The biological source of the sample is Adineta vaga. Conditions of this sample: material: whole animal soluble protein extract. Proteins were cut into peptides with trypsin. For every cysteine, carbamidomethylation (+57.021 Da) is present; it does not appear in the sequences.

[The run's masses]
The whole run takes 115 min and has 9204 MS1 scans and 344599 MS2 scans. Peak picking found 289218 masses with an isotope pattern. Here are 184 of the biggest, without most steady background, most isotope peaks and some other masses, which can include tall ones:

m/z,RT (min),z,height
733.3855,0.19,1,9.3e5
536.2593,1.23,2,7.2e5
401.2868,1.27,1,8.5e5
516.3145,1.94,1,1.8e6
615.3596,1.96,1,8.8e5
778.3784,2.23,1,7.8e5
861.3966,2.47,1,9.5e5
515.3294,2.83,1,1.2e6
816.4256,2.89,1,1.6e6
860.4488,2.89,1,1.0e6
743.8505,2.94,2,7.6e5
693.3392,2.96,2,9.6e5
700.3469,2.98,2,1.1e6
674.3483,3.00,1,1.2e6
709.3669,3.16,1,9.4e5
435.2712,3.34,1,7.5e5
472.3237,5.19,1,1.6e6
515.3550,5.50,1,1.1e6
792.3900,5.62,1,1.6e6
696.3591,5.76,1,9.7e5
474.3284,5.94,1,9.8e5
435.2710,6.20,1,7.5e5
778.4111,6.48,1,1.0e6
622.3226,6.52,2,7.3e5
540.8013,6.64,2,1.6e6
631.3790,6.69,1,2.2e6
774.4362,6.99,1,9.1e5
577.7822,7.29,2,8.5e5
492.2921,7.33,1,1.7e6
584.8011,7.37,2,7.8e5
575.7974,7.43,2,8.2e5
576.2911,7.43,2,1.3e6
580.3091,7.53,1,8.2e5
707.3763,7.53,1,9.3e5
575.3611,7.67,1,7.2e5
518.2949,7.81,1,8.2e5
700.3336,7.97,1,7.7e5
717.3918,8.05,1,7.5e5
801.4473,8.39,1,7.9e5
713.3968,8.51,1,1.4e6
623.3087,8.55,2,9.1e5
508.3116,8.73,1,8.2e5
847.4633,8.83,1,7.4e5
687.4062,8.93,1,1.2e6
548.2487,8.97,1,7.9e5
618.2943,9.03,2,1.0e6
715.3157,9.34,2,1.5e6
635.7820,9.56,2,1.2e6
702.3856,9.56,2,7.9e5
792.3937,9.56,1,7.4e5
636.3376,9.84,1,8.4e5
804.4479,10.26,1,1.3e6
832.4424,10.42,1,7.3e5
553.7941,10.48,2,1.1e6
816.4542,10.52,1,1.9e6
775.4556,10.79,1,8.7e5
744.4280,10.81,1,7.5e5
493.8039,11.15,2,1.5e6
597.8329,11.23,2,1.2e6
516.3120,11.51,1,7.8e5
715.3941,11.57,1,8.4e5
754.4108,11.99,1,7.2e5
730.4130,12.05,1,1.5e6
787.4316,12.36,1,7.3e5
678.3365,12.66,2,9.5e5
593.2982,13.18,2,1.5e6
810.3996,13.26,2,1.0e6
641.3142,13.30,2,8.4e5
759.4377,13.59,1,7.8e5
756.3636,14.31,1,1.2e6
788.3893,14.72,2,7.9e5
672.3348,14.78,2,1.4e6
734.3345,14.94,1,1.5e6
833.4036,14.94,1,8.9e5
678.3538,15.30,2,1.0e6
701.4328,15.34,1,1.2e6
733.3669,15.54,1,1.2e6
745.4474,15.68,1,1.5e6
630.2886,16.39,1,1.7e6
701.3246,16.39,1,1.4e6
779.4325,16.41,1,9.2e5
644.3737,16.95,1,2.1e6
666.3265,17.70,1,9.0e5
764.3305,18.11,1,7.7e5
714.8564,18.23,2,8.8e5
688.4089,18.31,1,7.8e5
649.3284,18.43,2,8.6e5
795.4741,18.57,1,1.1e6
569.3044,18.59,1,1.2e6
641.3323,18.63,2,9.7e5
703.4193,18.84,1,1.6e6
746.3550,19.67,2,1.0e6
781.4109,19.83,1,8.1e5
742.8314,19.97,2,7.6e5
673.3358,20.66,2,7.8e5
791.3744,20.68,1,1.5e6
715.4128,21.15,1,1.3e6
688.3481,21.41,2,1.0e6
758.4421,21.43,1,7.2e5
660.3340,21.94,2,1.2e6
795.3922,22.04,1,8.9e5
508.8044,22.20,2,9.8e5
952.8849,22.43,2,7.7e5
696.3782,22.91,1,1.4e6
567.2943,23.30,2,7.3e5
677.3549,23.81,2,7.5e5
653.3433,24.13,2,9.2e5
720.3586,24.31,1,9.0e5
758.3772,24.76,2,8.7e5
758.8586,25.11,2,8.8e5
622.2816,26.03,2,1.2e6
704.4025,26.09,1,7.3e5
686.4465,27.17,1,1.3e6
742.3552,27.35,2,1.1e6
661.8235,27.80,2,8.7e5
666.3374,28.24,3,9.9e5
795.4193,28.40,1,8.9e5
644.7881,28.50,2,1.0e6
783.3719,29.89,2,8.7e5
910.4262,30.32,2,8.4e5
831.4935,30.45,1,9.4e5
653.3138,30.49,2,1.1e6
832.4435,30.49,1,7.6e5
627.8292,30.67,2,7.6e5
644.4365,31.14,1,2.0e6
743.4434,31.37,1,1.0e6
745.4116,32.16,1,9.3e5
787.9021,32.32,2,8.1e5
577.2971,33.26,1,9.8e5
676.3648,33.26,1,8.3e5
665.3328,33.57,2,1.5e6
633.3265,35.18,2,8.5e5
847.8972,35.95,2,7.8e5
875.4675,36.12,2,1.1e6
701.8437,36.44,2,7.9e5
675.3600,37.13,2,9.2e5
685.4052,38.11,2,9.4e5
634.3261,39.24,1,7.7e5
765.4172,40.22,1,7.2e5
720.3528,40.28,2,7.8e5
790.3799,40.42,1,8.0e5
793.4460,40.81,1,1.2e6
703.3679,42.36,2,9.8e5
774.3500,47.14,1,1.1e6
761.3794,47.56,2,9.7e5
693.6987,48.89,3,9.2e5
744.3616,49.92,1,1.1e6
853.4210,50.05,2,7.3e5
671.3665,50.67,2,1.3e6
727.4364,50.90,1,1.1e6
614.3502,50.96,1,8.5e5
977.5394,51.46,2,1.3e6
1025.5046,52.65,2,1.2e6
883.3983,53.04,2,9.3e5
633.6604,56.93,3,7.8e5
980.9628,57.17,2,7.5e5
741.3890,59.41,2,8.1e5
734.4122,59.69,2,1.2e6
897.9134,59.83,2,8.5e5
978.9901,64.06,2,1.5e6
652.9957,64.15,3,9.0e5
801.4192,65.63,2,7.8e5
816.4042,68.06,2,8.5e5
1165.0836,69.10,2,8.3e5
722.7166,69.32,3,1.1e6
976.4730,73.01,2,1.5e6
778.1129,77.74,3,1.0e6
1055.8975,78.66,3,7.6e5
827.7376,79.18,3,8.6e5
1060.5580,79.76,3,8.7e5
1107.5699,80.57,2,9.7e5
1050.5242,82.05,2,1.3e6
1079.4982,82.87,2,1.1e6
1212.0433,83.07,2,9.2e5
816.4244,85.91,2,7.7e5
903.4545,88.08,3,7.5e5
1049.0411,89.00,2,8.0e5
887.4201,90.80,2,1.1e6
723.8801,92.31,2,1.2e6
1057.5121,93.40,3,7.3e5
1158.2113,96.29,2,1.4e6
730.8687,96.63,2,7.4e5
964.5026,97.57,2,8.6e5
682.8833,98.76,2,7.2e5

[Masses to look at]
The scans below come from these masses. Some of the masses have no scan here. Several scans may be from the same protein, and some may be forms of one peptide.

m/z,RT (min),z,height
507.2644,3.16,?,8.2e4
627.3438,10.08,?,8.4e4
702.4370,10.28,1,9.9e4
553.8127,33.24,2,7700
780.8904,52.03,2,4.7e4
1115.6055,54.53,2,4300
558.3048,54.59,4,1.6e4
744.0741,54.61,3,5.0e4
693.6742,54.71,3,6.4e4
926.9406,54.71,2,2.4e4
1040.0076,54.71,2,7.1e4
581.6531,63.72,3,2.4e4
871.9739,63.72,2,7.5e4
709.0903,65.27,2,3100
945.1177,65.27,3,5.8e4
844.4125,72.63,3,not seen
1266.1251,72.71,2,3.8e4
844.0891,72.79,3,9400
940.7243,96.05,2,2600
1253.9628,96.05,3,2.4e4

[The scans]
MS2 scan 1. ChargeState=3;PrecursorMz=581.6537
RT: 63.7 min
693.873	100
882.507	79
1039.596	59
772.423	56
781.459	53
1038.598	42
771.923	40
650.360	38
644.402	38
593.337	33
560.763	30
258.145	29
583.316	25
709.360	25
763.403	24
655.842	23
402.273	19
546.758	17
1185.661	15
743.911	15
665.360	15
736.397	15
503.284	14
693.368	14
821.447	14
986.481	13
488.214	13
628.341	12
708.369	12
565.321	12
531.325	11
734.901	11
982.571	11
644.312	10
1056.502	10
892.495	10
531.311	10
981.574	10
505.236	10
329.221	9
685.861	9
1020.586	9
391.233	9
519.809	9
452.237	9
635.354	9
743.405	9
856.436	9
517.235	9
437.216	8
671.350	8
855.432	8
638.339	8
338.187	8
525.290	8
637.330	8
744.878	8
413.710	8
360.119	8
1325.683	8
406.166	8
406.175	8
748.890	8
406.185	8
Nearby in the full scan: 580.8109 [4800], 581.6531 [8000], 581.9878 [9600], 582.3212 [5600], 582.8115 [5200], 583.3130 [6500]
Sequence: unidentified

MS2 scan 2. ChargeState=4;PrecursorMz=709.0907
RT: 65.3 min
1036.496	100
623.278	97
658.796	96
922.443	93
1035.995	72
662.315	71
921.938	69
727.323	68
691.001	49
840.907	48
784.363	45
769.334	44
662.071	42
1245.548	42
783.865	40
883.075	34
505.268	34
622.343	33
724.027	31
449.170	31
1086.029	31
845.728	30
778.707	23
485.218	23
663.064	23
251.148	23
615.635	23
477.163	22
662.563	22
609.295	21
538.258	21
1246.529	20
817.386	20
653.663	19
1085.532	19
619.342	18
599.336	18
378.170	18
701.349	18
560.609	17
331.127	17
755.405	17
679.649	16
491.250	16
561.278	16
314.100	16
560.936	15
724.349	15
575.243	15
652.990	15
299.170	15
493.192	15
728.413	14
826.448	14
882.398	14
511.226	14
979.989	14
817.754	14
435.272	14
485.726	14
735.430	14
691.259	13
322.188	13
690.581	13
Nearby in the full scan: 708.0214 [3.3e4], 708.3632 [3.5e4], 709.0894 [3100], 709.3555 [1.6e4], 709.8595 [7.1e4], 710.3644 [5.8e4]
Sequence: GLQSN(deam)YVDLYLLHAPQGGHCAEAYR 65% / GLQSNYVDLYLLHAPQGGHCAEAYR isolated at M+1 20%
Labelled peaks for the first candidate:
m/z 538.258: y4
m/z 609.295: y5 +A
m/z 769.334: y6 +C
m/z 1245.548: y11
m/z 623.278: y11^2
m/z 658.796: y12^2 +A
m/z 727.323: y13^2 +H
m/z 485.218: y13^3
m/z 783.865: y14^2 +L
m/z 560.609: y15^3 +L
m/z 921.938: y16^2 +Y
m/z 1035.995: y18^2 +DL
m/z 691.001: y18^3
m/z 1085.532: y19^2 +V
m/z 724.027: y19^3
m/z 845.728: y22^3 +SN(deam)Y
m/z 299.170: b3 +GLQ
m/z 322.188: int(LHA)
m/z 331.127: int(QSN(deam))
m/z 435.272: int(LLHA)
m/z 491.250: int(YVDL)
m/z 493.192: int(N(deam)YVD)
m/z 505.268: int(DLYL)
m/z 784.363: y14^2 isotope
m/z 922.443: y16^2 isotope
m/z 1036.496: y18^2 isotope
m/z 1086.029: y19^2 isotope

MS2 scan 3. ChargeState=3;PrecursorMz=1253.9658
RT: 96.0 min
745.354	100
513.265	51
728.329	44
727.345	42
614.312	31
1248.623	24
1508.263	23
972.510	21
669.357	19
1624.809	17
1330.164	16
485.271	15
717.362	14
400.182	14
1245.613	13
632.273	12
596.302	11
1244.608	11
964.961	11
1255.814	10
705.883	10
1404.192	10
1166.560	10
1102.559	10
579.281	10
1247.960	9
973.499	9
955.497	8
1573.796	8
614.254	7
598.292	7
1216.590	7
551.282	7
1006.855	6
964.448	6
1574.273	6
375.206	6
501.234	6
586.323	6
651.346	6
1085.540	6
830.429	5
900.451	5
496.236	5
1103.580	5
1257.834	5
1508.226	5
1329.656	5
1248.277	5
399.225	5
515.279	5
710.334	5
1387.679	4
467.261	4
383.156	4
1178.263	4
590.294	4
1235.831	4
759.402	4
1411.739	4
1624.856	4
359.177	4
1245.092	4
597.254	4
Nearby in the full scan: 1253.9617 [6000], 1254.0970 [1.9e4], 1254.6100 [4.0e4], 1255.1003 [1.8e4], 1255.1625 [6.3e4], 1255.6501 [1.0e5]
Sequence: LNDGVIMPLFGLGVYEIENNCPQLVAAAINHGYR isolated at M+2 55% / LN(deam)DGVIMPLFGLGVYEIENNCPQLVAAAINHGYR isolated at M+1 20% / LNDGVIMPLFGLGVYEIENNCPQ(deam)LVAAAINHGYR isolated at M+1 5%
Labelled peaks for the first candidate:
m/z 759.402: y6
m/z 830.429: y7 +A
m/z 972.510: y9 +AA
m/z 1166.560: y20^2
m/z 1244.608: y22^2 +GV
m/z 1329.656: y24^2 +GL
m/z 1508.263: y27^2 +PLF
m/z 1573.796: y28^2 +M
m/z 400.182: b4
m/z 383.156: b4-NH3
m/z 1330.164: y24^2 isotope

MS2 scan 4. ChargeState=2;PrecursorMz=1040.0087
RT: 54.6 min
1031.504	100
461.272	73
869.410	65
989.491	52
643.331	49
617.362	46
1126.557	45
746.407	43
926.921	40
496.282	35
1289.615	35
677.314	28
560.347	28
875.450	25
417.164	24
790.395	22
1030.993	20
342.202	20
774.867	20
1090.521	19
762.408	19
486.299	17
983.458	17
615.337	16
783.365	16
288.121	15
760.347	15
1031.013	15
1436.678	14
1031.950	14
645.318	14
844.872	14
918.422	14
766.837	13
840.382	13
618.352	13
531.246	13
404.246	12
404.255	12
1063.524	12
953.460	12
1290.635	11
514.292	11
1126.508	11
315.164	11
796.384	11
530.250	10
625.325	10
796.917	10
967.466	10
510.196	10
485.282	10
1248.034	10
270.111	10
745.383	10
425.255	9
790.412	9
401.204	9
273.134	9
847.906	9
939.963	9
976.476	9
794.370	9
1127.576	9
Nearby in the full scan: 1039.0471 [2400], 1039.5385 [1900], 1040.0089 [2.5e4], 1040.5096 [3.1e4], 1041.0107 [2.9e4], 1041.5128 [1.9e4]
Sequence: LIDTAEFYHNEEGVGSGLK 99%
Labelled peaks:
m/z 404.246: y4
m/z 461.272: y5 +G
m/z 560.347: y6 +V
m/z 617.362: y7 +G
m/z 746.407: y8 +E
m/z 875.450: y9 +E
m/z 989.491: y10 +N
m/z 1126.557: y11 +H
m/z 1289.615: y12 +Y
m/z 645.318: y12^2
m/z 1436.678: y13 +F
m/z 783.365: y14^2 +E
m/z 869.410: y16^2 +TA
m/z 926.921: y17^2 +D
m/z 983.458: y18^2 +I
m/z 342.202: b3 +LID
m/z 514.292: b5 +TA
m/z 643.331: b6 +E
m/z 790.395: b7 +F
m/z 953.460: b8 +Y
m/z 1090.521: b9 +H
m/z 760.347: b13^2
m/z 918.422: y17-NH3^2
m/z 496.282: b5-H2O
m/z 625.325: b6-H2O
m/z 615.337: a6
m/z 762.408: a7
m/z 1030.993: prec-H2O^2
m/z 1031.504: prec-NH3^2
m/z 270.111: int(DTA-H2O)
m/z 288.121: int(DTA)
m/z 315.164: int(GSGL)
m/z 401.204: int(IDTA)
m/z 417.164: int(DTAE)
m/z 510.196: int(HNEE)

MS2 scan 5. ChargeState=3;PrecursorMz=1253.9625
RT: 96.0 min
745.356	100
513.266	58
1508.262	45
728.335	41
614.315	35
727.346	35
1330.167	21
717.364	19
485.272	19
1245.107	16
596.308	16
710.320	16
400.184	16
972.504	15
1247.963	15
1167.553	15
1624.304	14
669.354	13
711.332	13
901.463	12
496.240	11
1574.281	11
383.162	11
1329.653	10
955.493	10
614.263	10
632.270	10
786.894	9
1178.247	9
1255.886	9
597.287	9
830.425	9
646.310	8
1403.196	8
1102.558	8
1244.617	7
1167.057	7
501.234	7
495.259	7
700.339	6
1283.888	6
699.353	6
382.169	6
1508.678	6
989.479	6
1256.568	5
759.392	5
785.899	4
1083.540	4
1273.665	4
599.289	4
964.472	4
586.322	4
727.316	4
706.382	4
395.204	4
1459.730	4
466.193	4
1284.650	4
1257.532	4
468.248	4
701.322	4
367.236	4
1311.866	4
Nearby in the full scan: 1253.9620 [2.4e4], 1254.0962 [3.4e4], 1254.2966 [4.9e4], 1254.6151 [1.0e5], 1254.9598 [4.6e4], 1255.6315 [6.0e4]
Sequence: LNDGVIMPLFGLGVYEIENNCPQLVAAAINHGYR isolated at M+2 25% / LNDGVIMPLFGLGVYEIENNCPQ(deam)LVAAAINHGYR isolated at M+1 20% / LNDGVIMPLFGLGVYEIENN(deam)CPQLVAAAINHGYR isolated at M+1 15% / LNDGVIMPLFGLGVYEIEN(deam)NCPQLVAAAINHGYR isolated at M+1 15%
Labelled peaks for the first candidate:
m/z 395.204: y3 +GYR
m/z 646.310: y5 +NH
m/z 759.392: y6 +I
m/z 830.425: y7 +A
m/z 901.463: y8 +A
m/z 972.504: y9 +A
m/z 1244.617: y22^2
m/z 1329.653: y24^2 +GL
m/z 1403.196: y25^2 +F
m/z 1459.730: y26^2 +L
m/z 1508.262: y27^2 +P
m/z 400.184: b4
m/z 382.169: b4-H2O
m/z 383.162: b4-NH3
m/z 1083.540: b10-NH3

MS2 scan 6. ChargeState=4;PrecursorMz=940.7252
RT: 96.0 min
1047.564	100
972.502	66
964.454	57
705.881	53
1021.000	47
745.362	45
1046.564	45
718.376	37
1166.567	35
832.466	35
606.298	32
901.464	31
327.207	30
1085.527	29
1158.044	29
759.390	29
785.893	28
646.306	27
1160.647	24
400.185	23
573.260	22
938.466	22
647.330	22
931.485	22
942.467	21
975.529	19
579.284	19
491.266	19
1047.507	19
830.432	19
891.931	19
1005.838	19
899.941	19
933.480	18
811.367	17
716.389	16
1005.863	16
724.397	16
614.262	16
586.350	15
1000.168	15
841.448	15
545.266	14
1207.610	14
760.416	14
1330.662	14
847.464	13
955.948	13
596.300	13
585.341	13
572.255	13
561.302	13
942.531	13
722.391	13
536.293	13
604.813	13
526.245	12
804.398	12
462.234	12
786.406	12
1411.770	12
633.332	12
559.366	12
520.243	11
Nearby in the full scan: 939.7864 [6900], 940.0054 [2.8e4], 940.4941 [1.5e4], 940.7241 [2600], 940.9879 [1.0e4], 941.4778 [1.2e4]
Sequence: LNDGVIMPLFGLGVYEIENNCPQ(deam)LVAAAINHGYR isolated at M+1 90%
Labelled peaks:
m/z 646.306: y5
m/z 759.390: y6 +I
m/z 830.432: y7 +A
m/z 901.464: y8 +A
m/z 972.502: y9 +A
m/z 536.293: y10^2 +V
m/z 705.881: y13^2 +PQ(deam)L
m/z 785.893: y14^2 +C
m/z 899.941: y16^2 +NN
m/z 964.454: y17^2 +E
m/z 1021.000: y18^2 +I
m/z 1085.527: y19^2 +E
m/z 400.185: b4
m/z 955.948: y17-NH3^2
m/z 1158.044: y20-H2O^2
m/z 585.341: int(PLFGLG)

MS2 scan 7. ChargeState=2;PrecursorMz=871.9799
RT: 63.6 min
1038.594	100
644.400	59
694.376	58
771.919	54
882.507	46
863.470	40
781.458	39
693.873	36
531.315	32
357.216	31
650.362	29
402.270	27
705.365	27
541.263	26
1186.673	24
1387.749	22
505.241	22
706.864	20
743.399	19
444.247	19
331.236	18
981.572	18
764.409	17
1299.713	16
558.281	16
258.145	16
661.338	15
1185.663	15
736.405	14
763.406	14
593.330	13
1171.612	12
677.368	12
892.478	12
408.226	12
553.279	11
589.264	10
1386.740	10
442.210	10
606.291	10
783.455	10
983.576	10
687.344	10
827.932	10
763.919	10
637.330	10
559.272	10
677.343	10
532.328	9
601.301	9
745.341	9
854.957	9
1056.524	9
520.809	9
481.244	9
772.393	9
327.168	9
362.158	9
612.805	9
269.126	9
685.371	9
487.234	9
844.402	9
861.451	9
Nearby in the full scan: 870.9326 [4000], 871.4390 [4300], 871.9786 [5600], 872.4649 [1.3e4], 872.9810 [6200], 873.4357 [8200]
Sequence: no reliable match

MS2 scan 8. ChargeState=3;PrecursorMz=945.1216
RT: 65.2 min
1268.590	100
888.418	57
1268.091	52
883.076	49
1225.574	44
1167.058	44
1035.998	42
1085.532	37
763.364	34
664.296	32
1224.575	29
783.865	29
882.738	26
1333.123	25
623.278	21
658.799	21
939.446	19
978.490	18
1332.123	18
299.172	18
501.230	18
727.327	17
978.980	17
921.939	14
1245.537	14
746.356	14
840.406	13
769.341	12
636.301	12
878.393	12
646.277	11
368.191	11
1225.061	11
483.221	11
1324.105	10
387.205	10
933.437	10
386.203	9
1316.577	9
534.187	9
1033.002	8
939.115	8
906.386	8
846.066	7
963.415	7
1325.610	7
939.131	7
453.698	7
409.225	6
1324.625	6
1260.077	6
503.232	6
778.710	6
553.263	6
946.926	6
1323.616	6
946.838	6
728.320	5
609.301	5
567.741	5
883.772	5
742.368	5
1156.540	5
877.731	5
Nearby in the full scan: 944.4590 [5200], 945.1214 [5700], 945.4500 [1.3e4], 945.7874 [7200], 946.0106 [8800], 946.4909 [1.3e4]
Sequence: GLQSN(deam)YVDLYLLHAPQGGHCAEAYR 99%
Labelled peaks:
m/z 409.225: y3 +AYR
m/z 609.301: y5 +AE
m/z 769.341: y6 +C
m/z 906.386: y7 +H
m/z 453.698: y7^2
m/z 963.415: y8 +G
m/z 1245.537: y11 +PQG
m/z 623.278: y11^2
m/z 1316.577: y12 +A
m/z 658.799: y12^2
m/z 727.327: y13^2 +H
m/z 783.865: y14^2 +L
m/z 840.406: y15^2 +L
m/z 921.939: y16^2 +Y
m/z 978.490: y17^2 +L
m/z 1035.998: y18^2 +D
m/z 1085.532: y19^2 +V
m/z 1167.058: y20^2 +Y
m/z 1224.575: y21^2 +N(deam)
m/z 1268.091: y22^2 +S
m/z 1332.123: y23^2 +Q
m/z 888.418: y23^3
m/z 299.172: b3 +GLQ
m/z 386.203: b4 +S
m/z 501.230: b5 +N(deam)
m/z 664.296: b6 +Y
m/z 763.364: b7 +V
m/z 878.393: b8 +D
m/z 1033.002: b19^2
m/z 1323.616: y23-NH3^2
m/z 368.191: b4-H2O
m/z 483.221: b5-H2O
m/z 646.277: b6-H2O
m/z 636.301: a6
m/z 939.115: prec-H2O^3
m/z 939.446: prec-NH3^3
m/z 1268.590: y22^2 isotope

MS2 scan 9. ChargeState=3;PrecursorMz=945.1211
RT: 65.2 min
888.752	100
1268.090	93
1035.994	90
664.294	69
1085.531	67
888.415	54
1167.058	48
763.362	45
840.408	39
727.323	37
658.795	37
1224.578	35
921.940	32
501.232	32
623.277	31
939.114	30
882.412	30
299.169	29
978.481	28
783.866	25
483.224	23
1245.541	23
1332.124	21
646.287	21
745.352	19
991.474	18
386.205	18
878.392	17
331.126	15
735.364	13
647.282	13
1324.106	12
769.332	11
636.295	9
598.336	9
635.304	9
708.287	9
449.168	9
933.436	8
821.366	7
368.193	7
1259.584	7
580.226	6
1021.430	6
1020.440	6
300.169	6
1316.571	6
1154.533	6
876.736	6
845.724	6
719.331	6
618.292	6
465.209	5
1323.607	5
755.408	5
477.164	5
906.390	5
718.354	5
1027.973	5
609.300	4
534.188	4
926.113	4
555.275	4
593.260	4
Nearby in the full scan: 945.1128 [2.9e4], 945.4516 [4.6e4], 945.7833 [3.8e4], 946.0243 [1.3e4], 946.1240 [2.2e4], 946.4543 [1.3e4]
The same precursor as scan 8 and at about the same time. Recurring here: scan 8's y17^2, y18^2, y19^2, y20^2, y21^2, y22^2, y23^2 and y23^3.
Sequence: GLQSN(deam)YVDLYLLHAPQGGHCAEAYR 99%
Labelled peaks:
m/z 609.300: y5
m/z 769.332: y6 +C
m/z 906.390: y7 +H
m/z 1020.440: y9 +GG
m/z 1245.541: y11 +PQ
m/z 623.277: y11^2
m/z 1316.571: y12 +A
m/z 658.795: y12^2
m/z 727.323: y13^2 +H
m/z 783.866: y14^2 +L
m/z 840.408: y15^2 +L
m/z 921.940: y16^2 +Y
m/z 978.481: y17^2 +L
m/z 1035.994: y18^2 +D
m/z 1085.531: y19^2 +V
m/z 1167.058: y20^2 +Y
m/z 1224.578: y21^2 +N(deam)
m/z 1268.090: y22^2 +S
m/z 1332.124: y23^2 +Q
m/z 888.415: y23^3
m/z 926.113: y24^3 +L
m/z 299.169: b3 +GLQ
m/z 386.205: b4 +S
m/z 501.232: b5 +N(deam)
m/z 664.294: b6 +Y
m/z 763.362: b7 +V
m/z 878.392: b8 +D
m/z 991.474: b9 +L
m/z 1154.533: b10 +Y
m/z 1259.584: y22-NH3^2
m/z 1323.607: y23-NH3^2
m/z 368.193: b4-H2O
m/z 483.224: b5-H2O
m/z 646.287: b6-H2O
m/z 745.352: b7-H2O
m/z 636.295: a6
m/z 735.364: a7
m/z 939.114: prec-H2O^3
m/z 331.126: int(QSN(deam))
m/z 888.752: y23^3 isotope
m/z 1324.106: y23-NH3^2 isotope

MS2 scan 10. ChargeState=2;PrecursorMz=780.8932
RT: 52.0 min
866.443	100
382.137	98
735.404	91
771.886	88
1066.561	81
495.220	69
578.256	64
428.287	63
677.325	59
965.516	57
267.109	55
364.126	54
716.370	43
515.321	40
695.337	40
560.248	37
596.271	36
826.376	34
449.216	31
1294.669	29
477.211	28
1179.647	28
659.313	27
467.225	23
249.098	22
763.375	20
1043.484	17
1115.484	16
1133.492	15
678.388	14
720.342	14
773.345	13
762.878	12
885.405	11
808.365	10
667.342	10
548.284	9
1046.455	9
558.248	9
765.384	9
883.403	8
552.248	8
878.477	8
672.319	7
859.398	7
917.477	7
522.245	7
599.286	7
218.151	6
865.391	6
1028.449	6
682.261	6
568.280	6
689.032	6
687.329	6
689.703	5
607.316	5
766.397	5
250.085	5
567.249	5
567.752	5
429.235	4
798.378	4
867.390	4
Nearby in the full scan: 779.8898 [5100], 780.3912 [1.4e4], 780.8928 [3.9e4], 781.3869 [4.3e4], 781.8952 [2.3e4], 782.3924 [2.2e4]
Sequence: EHDITVMGYSPLAK 99%
Labelled peaks:
m/z 218.151: y2 +AK
m/z 428.287: y4 +PL
m/z 515.321: y5 +S
m/z 678.388: y6 +Y
m/z 735.404: y7 +G
m/z 866.443: y8 +M
m/z 965.516: y9 +V
m/z 1066.561: y10 +T
m/z 1179.647: y11 +I
m/z 1294.669: y12 +D
m/z 716.370: y13^2 +H
m/z 267.109: b2 +EH
m/z 382.137: b3 +D
m/z 495.220: b4 +I
m/z 596.271: b5 +T
m/z 695.337: b6 +V
m/z 826.376: b7 +M
m/z 883.403: b8 +G
m/z 1046.455: b9 +Y
m/z 1133.492: b10 +S
m/z 567.249: b10^2
m/z 672.319: b12^2 +PL
m/z 249.098: b2-H2O
m/z 364.126: b3-H2O
m/z 477.211: b4-H2O
m/z 578.256: b5-H2O
m/z 677.325: b6-H2O
m/z 808.365: b7-H2O
m/z 865.391: b8-H2O
m/z 1028.449: b9-H2O
m/z 1115.484: b10-H2O
m/z 558.248: b10-H2O^2
m/z 467.225: a4
m/z 667.342: a6
m/z 798.378: a7
m/z 771.886: prec-H2O^2
m/z 429.235: int(DITV)
m/z 567.752: b10^2 isotope

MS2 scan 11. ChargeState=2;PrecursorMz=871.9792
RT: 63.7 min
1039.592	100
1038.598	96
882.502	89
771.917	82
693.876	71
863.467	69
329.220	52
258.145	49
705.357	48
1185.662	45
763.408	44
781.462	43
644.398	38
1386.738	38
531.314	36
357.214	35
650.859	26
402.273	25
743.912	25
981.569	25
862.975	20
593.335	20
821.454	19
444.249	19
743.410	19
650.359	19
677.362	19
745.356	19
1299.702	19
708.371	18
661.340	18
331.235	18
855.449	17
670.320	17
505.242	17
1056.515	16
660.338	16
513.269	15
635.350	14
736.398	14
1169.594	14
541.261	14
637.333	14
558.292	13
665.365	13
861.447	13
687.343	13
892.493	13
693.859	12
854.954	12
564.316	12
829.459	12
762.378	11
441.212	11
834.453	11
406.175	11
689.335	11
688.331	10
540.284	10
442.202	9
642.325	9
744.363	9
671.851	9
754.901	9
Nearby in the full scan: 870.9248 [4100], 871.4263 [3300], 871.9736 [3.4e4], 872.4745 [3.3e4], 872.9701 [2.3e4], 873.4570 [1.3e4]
Sequence: unknown

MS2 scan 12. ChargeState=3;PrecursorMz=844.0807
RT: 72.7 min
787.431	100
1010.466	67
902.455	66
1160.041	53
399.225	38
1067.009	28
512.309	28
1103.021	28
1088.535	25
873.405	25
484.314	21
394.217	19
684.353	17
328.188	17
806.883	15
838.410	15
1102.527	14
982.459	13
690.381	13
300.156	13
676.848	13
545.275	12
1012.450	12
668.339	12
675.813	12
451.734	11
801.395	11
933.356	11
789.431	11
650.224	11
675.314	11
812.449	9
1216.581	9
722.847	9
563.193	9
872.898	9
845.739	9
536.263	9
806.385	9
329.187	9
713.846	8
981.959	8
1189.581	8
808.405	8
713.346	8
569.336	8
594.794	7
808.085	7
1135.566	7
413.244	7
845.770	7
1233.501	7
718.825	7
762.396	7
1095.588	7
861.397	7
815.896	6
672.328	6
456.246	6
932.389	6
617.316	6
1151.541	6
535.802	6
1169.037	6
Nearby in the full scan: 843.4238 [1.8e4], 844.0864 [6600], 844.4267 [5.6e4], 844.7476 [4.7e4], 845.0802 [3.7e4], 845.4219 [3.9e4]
Sequence: VLDALGDKPWSCTWNPTNNTLK 90%
Labelled peaks:
m/z 690.381: y6
m/z 787.431: y7 +P
m/z 394.217: y7^2
m/z 328.188: b3 +VLD
m/z 399.225: b4 +A
m/z 512.309: b5 +L
m/z 569.336: b6 +G
m/z 684.353: b7 +D
m/z 812.449: b8 +K
m/z 1095.588: b10 +PW
m/z 713.346: b13-H2O^2
m/z 713.846: b13-NH3^2
m/z 806.385: b14-H2O^2
m/z 806.883: b14-NH3^2
m/z 484.314: a5
m/z 838.410: prec-NH3^3
m/z 300.156: int(LDA)
m/z 413.244: int(LDAL)

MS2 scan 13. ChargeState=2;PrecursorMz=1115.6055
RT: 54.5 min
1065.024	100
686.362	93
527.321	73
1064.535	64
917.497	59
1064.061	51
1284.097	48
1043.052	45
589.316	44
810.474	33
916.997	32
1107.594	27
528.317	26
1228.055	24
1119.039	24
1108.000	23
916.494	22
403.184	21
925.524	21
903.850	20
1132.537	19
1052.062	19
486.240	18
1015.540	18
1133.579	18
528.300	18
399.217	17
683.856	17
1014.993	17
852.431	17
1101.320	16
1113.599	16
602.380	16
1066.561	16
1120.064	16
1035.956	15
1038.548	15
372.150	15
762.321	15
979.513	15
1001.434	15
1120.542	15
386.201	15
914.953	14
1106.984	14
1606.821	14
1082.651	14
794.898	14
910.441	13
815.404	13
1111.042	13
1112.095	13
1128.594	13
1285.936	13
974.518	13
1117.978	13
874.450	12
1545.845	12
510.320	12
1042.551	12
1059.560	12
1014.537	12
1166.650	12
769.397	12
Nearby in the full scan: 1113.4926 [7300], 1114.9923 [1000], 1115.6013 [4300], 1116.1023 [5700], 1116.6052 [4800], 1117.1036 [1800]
Sequence: LGLDKPSVNQIELHPWQQK 90%
Labelled peaks:
m/z 589.316: y4
m/z 686.362: y5 +P
m/z 1606.821: y13
m/z 852.431: y14^2 +P
m/z 916.494: y15^2 +K
m/z 399.217: b4
m/z 527.321: b5 +K
m/z 810.474: b8 +PSV
m/z 1042.551: b18^2
m/z 386.201: y3-NH3
m/z 916.997: y15^2 isotope
m/z 917.497: y15^2 2nd isotope

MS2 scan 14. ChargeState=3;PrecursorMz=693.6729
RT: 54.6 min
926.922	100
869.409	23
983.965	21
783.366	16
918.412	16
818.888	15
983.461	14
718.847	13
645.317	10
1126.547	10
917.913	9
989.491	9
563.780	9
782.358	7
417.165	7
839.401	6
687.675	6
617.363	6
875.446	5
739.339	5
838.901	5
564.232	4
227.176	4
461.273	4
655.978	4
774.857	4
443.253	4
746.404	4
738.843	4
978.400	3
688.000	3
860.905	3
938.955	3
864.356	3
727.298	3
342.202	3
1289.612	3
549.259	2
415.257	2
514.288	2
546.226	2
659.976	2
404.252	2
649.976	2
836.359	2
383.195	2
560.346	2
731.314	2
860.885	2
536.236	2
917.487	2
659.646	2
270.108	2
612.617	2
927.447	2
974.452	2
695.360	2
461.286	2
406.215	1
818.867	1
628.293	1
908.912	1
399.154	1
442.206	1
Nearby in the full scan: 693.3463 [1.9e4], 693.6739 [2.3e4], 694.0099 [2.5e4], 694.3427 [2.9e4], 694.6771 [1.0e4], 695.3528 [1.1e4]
The same neutral mass as scan 4, in a different charge state and at about the same time. The peaks in common include that scan's y10, y11, y12, y12^2, y14^2, y16^2, y17^2 and y18^2.
Sequence: LIDTAEFYHNEEGVGSGLK 99%
Labelled peaks:
m/z 404.252: y4
m/z 461.273: y5 +G
m/z 560.346: y6 +V
m/z 617.363: y7 +G
m/z 746.404: y8 +E
m/z 875.446: y9 +E
m/z 989.491: y10 +N
m/z 1126.547: y11 +H
m/z 563.780: y11^2
m/z 1289.612: y12 +Y
m/z 645.317: y12^2
m/z 718.847: y13^2 +F
m/z 783.366: y14^2 +E
m/z 818.888: y15^2 +A
m/z 869.409: y16^2 +T
m/z 926.922: y17^2 +D
m/z 983.461: y18^2 +I
m/z 655.978: y18^3
m/z 227.176: b2 +LI
m/z 342.202: b3 +D
m/z 443.253: b4 +T
m/z 514.288: b5 +A
m/z 774.857: y14-NH3^2
m/z 860.885: y16-NH3^2
m/z 917.913: y17-H2O^2
m/z 918.412: y17-NH3^2
m/z 974.452: y18-H2O^2
m/z 415.257: a4
m/z 687.675: prec-H2O^3
m/z 688.000: prec-NH3^3
m/z 417.165: int(DTAE)
m/z 983.965: y18^2 isotope

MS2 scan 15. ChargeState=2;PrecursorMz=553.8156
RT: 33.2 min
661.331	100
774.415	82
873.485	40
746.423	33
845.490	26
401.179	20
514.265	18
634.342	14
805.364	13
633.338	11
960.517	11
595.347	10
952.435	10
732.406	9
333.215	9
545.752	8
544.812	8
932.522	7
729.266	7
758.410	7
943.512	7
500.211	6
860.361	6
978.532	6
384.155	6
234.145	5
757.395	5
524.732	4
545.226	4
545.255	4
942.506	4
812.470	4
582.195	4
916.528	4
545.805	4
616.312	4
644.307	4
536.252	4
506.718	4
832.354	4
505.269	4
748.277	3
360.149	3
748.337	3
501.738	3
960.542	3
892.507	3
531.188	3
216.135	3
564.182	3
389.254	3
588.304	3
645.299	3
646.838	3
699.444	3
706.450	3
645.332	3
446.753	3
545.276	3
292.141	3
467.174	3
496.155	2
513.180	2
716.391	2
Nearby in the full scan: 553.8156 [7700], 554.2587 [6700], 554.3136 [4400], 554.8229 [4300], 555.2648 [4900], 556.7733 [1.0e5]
Sequence: REDIFIVSK 99%
Labelled peaks:
m/z 234.145: y2 +SK
m/z 333.215: y3 +V
m/z 706.450: y6 +IFI
m/z 401.179: b3 +RED
m/z 514.265: b4 +I
m/z 661.331: b5 +F
m/z 774.415: b6 +I
m/z 873.485: b7 +V
m/z 960.517: b8 +S
m/z 216.135: y2-H2O
m/z 384.155: b3-NH3
m/z 644.307: b5-NH3
m/z 757.395: b6-NH3
m/z 942.506: b8-H2O
m/z 633.338: a5
m/z 746.423: a6
m/z 845.490: a7
m/z 932.522: a8
m/z 544.812: prec-H2O^2

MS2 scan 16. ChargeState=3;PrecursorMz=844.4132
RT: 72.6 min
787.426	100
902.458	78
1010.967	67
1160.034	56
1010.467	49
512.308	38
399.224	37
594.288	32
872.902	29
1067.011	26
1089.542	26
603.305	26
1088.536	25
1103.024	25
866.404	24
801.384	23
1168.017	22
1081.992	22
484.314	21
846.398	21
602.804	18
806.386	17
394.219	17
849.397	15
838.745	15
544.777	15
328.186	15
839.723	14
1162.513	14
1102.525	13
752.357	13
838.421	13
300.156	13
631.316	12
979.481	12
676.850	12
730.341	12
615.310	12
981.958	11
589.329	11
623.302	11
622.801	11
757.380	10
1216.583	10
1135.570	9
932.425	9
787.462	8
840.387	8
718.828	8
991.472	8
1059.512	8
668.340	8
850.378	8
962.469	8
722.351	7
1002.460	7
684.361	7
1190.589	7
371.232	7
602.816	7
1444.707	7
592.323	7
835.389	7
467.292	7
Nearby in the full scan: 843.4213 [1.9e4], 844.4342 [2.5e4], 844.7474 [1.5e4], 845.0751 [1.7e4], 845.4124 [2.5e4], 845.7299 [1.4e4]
Relative to scan 12, this peptide measures about 1.00 Da heavier. Recurring here: scan 12's b3, b4, b5, b7, y7 and y7^2.
Sequence: VLDALGDKPWSCTWN(deam)PTNNTLK 99%
Labelled peaks:
m/z 589.329: y5
m/z 787.426: y7 +PT
m/z 394.219: y7^2
m/z 902.458: y8 +N(deam)
m/z 1088.536: y9 +W
m/z 544.777: y9^2
m/z 718.828: y12^2 +SCT
m/z 981.958: y16^2
m/z 1010.467: y17^2 +G
m/z 1067.011: y18^2 +L
m/z 1102.525: y19^2 +A
m/z 1160.034: y20^2 +D
m/z 1216.583: y21^2 +L
m/z 328.186: b3 +VLD
m/z 399.224: b4 +A
m/z 512.308: b5 +L
m/z 684.361: b7 +GD
m/z 722.351: b13^2
m/z 872.902: b15^2 +WN(deam)
m/z 806.386: b14-H2O^2
m/z 371.232: a4
m/z 484.314: a5
m/z 838.745: prec-NH3^3
m/z 300.156: int(LDA)
m/z 1010.967: y17^2 isotope
m/z 1089.542: y9 isotope
m/z 1103.024: y19^2 isotope

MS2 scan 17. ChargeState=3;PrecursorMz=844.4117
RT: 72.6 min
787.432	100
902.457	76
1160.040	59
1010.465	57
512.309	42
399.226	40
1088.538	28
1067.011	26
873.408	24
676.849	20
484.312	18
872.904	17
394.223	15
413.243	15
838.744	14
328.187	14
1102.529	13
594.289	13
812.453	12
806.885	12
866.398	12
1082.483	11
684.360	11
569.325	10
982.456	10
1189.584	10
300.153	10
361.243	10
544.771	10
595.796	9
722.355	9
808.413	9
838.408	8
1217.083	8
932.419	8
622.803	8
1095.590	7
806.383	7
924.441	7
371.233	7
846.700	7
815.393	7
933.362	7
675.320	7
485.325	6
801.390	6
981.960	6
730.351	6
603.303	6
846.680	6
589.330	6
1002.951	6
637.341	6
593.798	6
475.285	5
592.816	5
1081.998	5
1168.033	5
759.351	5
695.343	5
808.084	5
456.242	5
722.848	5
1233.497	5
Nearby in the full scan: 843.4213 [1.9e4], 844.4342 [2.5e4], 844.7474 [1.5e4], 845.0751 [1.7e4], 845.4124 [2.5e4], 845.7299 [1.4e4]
The same precursor as scan 16 and at about the same time. Recurring here: that scan's y8, y9, y9^2, y16^2, y17^2, y18^2, y19^2 and y20^2.
Sequence: VLDALGDKPWSCTWN(deam)PTNNTLK 99%
Labelled peaks:
m/z 361.243: y3 +TLK
m/z 475.285: y4 +N
m/z 589.330: y5 +N
m/z 787.432: y7 +PT
m/z 394.223: y7^2
m/z 902.457: y8 +N(deam)
m/z 1088.538: y9 +W
m/z 544.771: y9^2
m/z 1189.584: y10 +T
m/z 675.320: y11^2 +C
m/z 924.441: y15^2
m/z 981.960: y16^2 +D
m/z 1010.465: y17^2 +G
m/z 1067.011: y18^2 +L
m/z 1102.529: y19^2 +A
m/z 1160.040: y20^2 +D
m/z 328.187: b3 +VLD
m/z 399.226: b4 +A
m/z 512.309: b5 +L
m/z 569.325: b6 +G
m/z 684.360: b7 +D
m/z 812.453: b8 +K
m/z 1095.590: b10 +PW
m/z 722.355: b13^2 +SCT
m/z 815.393: b14^2 +W
m/z 872.904: b15^2 +N(deam)
m/z 806.383: b14-H2O^2
m/z 806.885: b14-NH3^2
m/z 484.312: a5
m/z 838.408: prec-H2O^3
m/z 838.744: prec-NH3^3
m/z 300.153: int(LDA)
m/z 413.243: int(LDAL)
m/z 873.408: b15^2 isotope
m/z 982.456: y16^2 isotope

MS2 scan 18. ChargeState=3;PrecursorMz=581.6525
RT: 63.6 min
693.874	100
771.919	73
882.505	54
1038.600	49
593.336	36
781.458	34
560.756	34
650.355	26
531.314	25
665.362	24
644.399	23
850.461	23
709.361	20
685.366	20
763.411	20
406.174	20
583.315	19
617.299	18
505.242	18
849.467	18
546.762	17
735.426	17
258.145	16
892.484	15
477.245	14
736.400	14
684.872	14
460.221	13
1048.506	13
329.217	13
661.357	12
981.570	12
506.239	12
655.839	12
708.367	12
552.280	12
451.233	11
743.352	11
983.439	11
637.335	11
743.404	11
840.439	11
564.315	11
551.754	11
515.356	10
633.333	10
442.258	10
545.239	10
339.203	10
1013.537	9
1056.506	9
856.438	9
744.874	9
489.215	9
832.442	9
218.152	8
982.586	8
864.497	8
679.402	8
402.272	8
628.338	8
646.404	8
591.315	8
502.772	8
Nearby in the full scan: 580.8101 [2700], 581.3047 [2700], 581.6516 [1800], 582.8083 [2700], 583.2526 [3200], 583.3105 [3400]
Sequence: not identified

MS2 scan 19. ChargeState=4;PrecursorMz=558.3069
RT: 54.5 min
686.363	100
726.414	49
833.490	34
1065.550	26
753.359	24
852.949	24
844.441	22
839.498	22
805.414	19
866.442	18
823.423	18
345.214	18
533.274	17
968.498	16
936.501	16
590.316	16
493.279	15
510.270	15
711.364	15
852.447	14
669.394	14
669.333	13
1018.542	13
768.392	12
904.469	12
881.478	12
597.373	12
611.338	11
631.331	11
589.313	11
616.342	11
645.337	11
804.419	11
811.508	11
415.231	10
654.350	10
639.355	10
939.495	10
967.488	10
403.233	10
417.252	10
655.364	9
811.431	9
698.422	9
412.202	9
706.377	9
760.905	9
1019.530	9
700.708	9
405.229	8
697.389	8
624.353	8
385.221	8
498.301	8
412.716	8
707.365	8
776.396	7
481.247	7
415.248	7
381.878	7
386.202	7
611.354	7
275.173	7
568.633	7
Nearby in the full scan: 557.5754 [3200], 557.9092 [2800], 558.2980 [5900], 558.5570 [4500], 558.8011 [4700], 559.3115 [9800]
The same neutral mass as scan 13, at another charge and at about the same time. The peaks in common include that scan's y4, y5 and y14^2.
Sequence: LGLDKPSVNQIELHPWQQK 99%
Labelled peaks:
m/z 275.173: y2 +QK
m/z 403.233: y3 +Q
m/z 589.313: y4 +W
m/z 686.363: y5 +P
m/z 823.423: y6 +H
m/z 936.501: y7 +L
m/z 1065.550: y8 +E
m/z 533.274: y8^2
m/z 852.447: y14^2
m/z 568.633: y14^3
m/z 611.338: y15^3 +K
m/z 706.377: y18^3 +GLD
m/z 385.221: y3-H2O
m/z 386.202: y3-NH3
m/z 669.333: y5-NH3
m/z 645.337: y10-NH3^2
m/z 412.202: int(PWQ)
m/z 493.279: int(IELH)
m/z 852.949: y14^2 isotope
Further peaks fit a co-eluting peptide: LREVVELPLLHPEK [z=3] - b4 498.301, y4 510.270, b5 597.373, b6 726.414, y7 833.490, b7 839.498

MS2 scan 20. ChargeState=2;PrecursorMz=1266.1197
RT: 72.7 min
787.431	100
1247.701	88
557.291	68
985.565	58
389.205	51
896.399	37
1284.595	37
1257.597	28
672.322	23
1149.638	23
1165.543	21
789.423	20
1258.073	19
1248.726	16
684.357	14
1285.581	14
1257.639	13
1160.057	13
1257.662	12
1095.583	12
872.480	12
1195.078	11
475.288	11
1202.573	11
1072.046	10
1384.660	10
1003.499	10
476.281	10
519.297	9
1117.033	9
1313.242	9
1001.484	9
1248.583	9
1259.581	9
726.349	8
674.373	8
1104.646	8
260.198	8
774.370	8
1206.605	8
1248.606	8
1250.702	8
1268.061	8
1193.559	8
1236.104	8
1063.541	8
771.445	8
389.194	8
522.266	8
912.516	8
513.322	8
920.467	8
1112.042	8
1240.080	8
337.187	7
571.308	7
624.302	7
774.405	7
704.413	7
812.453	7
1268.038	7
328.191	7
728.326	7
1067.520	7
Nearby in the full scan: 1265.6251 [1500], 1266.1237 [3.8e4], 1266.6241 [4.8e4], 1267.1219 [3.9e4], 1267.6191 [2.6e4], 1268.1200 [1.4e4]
Same neutral mass as scan 16, in a different charge state and at about the same time. Shared peaks include that scan's b3, b7 and y7.
Sequence: VLDALGDKPWSCTWN(deam)PTNNTLK 65% / VLDALGDKPWSCTWNPTNNTLK isolated at M+1 5%
Labelled peaks for the first candidate:
m/z 260.198: y2 +LK
m/z 475.288: y4 +NT
m/z 787.431: y7 +PTN
m/z 328.191: b3 +VLD
m/z 684.357: b7
m/z 812.453: b8 +K
m/z 1095.583: b10 +PW
m/z 1257.597: prec-NH3^2

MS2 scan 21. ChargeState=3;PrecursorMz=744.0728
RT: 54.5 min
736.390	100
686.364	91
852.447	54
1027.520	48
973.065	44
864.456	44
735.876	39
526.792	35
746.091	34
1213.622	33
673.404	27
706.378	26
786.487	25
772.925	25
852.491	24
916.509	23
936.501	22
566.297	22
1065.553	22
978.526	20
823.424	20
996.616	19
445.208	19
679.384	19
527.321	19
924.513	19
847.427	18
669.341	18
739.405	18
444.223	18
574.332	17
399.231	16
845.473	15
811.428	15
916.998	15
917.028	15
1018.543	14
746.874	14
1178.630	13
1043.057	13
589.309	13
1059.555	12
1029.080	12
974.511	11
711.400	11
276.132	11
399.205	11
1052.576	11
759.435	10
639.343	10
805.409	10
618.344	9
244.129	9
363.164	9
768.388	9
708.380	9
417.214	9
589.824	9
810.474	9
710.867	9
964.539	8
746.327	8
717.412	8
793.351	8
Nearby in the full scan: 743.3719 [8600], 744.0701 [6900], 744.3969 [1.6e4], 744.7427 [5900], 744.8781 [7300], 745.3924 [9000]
The same neutral mass as scan 13, in a different charge state and at about the same time. The peaks in common include that scan's b5, b8, y4, y5, y14^2 and y15^2.
Sequence: LGLDKPSVNQIELHPWQQK 99%
Labelled peaks:
m/z 589.309: y4
m/z 686.364: y5 +P
m/z 823.424: y6 +H
m/z 936.501: y7 +L
m/z 1065.553: y8 +E
m/z 1178.630: y9 +I
m/z 589.824: y9^2
m/z 710.867: y11^2 +NQ
m/z 852.447: y14^2 +PSV
m/z 916.509: y15^2 +K
m/z 706.378: y18^3 +GLD
m/z 399.231: b4
m/z 527.321: b5 +K
m/z 711.400: b7 +PS
m/z 810.474: b8 +V
m/z 924.513: b9 +N
m/z 1052.576: b10 +Q
m/z 526.792: b10^2
m/z 772.925: b14^2
m/z 978.526: b17^2 +PWQ
m/z 669.341: y5-NH3
m/z 574.332: b11-H2O^2
m/z 639.343: b12-NH3^2
Further peaks fit a co-eluting peptide: QFSVYQGLYNAAK [z=2] - b3 363.164, y5 566.297, y6 679.384, y8 864.456, y9 1027.520, y11 1213.622

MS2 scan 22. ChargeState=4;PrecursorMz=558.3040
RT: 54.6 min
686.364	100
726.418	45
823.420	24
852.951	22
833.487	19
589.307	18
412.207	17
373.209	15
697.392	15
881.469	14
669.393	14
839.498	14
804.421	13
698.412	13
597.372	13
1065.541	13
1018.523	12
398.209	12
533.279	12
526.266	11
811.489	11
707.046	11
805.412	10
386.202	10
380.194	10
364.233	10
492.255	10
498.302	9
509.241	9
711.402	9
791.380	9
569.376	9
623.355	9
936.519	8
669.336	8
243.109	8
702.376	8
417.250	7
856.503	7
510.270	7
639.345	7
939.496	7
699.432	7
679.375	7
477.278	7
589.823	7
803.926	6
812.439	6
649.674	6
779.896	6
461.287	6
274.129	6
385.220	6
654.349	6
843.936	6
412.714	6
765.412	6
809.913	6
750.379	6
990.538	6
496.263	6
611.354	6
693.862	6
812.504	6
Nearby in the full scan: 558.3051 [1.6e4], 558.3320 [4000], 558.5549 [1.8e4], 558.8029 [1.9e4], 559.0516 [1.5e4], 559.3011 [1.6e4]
Same neutral mass as scan 21, in a different charge state and at about the same time. Shared peaks include scan 21's b7, y4, y5, y6, y7, y8 and y9^2.
Sequence: LGLDKPSVNQIELHPWQQK 99%
Labelled peaks:
m/z 589.307: y4
m/z 686.364: y5 +P
m/z 823.420: y6 +H
m/z 412.207: y6^2
m/z 936.519: y7 +L
m/z 1065.541: y8 +E
m/z 533.279: y8^2
m/z 589.823: y9^2 +I
m/z 803.926: y13^2
m/z 649.674: y16^3 +DKP
m/z 711.402: b7
m/z 385.220: y3-H2O
m/z 386.202: y3-NH3
m/z 669.336: y5-NH3
m/z 843.936: y14-NH3^2
m/z 639.345: b12-NH3^2
m/z 812.439: b15-H2O^2
m/z 380.194: int(ELH)
m/z 526.266: int(PSVNQ)
Further peaks fit a co-eluting peptide: LREVVELPLLHPEK [z=3] - y3 373.209, b4 498.302, y4 510.270, b5 597.372, y5 623.355, b6 726.418, y7 833.487, b7 839.498

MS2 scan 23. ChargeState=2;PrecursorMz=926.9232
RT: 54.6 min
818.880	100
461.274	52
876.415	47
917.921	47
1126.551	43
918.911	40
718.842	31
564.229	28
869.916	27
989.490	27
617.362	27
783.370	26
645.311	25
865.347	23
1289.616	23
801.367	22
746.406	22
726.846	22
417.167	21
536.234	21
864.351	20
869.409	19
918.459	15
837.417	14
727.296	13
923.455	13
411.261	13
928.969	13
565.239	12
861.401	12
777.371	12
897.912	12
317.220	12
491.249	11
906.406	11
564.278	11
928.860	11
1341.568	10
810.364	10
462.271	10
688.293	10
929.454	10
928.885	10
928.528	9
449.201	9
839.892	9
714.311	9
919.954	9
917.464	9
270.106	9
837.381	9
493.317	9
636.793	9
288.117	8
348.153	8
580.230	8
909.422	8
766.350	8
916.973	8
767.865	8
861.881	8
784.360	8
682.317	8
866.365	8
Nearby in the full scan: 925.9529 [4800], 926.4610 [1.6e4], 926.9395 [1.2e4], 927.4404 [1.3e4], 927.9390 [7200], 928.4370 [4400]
Compared with scan 14, this peptide measures about 226.17 Da lighter. The two peak together, so the shorter may have broken off the longer in the ion source. The peaks in common include scan 14's y10, y11, y12, y12^2, y13^2, y14^2, y15^2 and y16^2. Moved by the same mass: that scan's b5 to 288.117 (b3 here).
Sequence: DTAEFYHNEEGVGSGLK 99%
Labelled peaks:
m/z 317.220: y3 +GLK
m/z 461.274: y5 +GS
m/z 617.362: y7 +GV
m/z 746.406: y8 +E
m/z 989.490: y10 +NE
m/z 1126.551: y11 +H
m/z 1289.616: y12 +Y
m/z 645.311: y12^2
m/z 718.842: y13^2 +F
m/z 783.370: y14^2 +E
m/z 818.880: y15^2 +A
m/z 869.409: y16^2 +T
m/z 288.117: b3 +DTA
m/z 417.167: b4 +E
m/z 564.229: b5 +F
m/z 727.296: b6 +Y
m/z 864.351: b7 +H
m/z 636.793: y12-NH3^2
m/z 810.364: y15-NH3^2
m/z 270.106: b3-H2O
m/z 536.234: a5
m/z 917.921: prec-H2O^2
m/z 348.153: int(AEF)
m/z 449.201: int(TAEF)
m/z 869.916: y16^2 isotope

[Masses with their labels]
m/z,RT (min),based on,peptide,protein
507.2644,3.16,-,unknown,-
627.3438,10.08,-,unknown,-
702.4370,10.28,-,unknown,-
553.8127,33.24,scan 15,REDIFIVSK,NADP-dependent oxidoreductase domain-containing protein (A0A815D0F7)
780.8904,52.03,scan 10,EHDITVMGYSPLAK,NADP-dependent oxidoreductase domain-containing protein (A0A815D0F7)
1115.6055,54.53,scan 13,LGLDKPSVNQIELHPWQQK,NADP-dependent oxidoreductase domain-containing protein (A0A815D0F7)
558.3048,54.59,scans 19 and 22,LGLDKPSVNQIELHPWQQK,NADP-dependent oxidoreductase domain-containing protein (A0A815D0F7)
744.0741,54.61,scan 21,LGLDKPSVNQIELHPWQQK,NADP-dependent oxidoreductase domain-containing protein (A0A815D0F7)
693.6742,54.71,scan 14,LIDTAEFYHNEEGVGSGLK,NADP-dependent oxidoreductase domain-containing protein (A0A815D0F7)
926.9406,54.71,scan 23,DTAEFYHNEEGVGSGLK,NADP-dependent oxidoreductase domain-containing protein (A0A815D0F7)
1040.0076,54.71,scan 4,LIDTAEFYHNEEGVGSGLK,NADP-dependent oxidoreductase domain-containing protein (A0A815D0F7)
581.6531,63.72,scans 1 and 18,unknown,-
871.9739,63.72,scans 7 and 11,unknown,-
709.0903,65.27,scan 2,GLQSN(deam)YVDLYLLHAPQGGHCAEAYR (uncertain),NADP-dependent oxidoreductase domain-containing protein (A0A815D0F7)
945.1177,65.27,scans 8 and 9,GLQSN(deam)YVDLYLLHAPQGGHCAEAYR,NADP-dependent oxidoreductase domain-containing protein (A0A815D0F7)
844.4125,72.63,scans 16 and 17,VLDALGDKPWSCTWN(deam)PTNNTLK,a variant or close relative of NADP-dependent oxidoreductase domain-containing protein (A0A815D0F7)
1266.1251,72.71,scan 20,VLDALGDKPWSCTWN(deam)PTNNTLK (uncertain),"a variant or close relative of NADP-dependent oxidoreductase domain-containing protein (A0A815D0F7), if the peptide is right"
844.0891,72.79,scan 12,VLDALGDKPWSCTWNPTNNTLK,a variant or close relative of NADP-dependent oxidoreductase domain-containing protein (A0A815D0F7)
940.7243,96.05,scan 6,LNDGVIMPLFGLGVYEIENNCPQ(deam)LVAAAINHGYR isolated at M+1,a variant or close relative of NADP-dependent oxidoreductase domain-containing protein (A0A815D0F7)
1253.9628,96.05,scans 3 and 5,LNDGVIMPLFGLGVYEIENNCPQLVAAAINHGYR isolated at M+2 (uncertain),a variant or close relative of NADP-dependent oxidoreductase domain-containing protein (A0A815D0F7)

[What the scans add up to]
- Scans 2, 3, 4, 6, 8, 9, 10, 12, 13, 14, 15, 16, 17, 19, 21, 22 and 23: 8 peptides of NADP-dependent oxidoreductase domain-containing protein (BJG266_LOCUS31918, A0A815D0F7, Adineta steineri) or of its close relatives. Scans 5 and 20 may belong here too.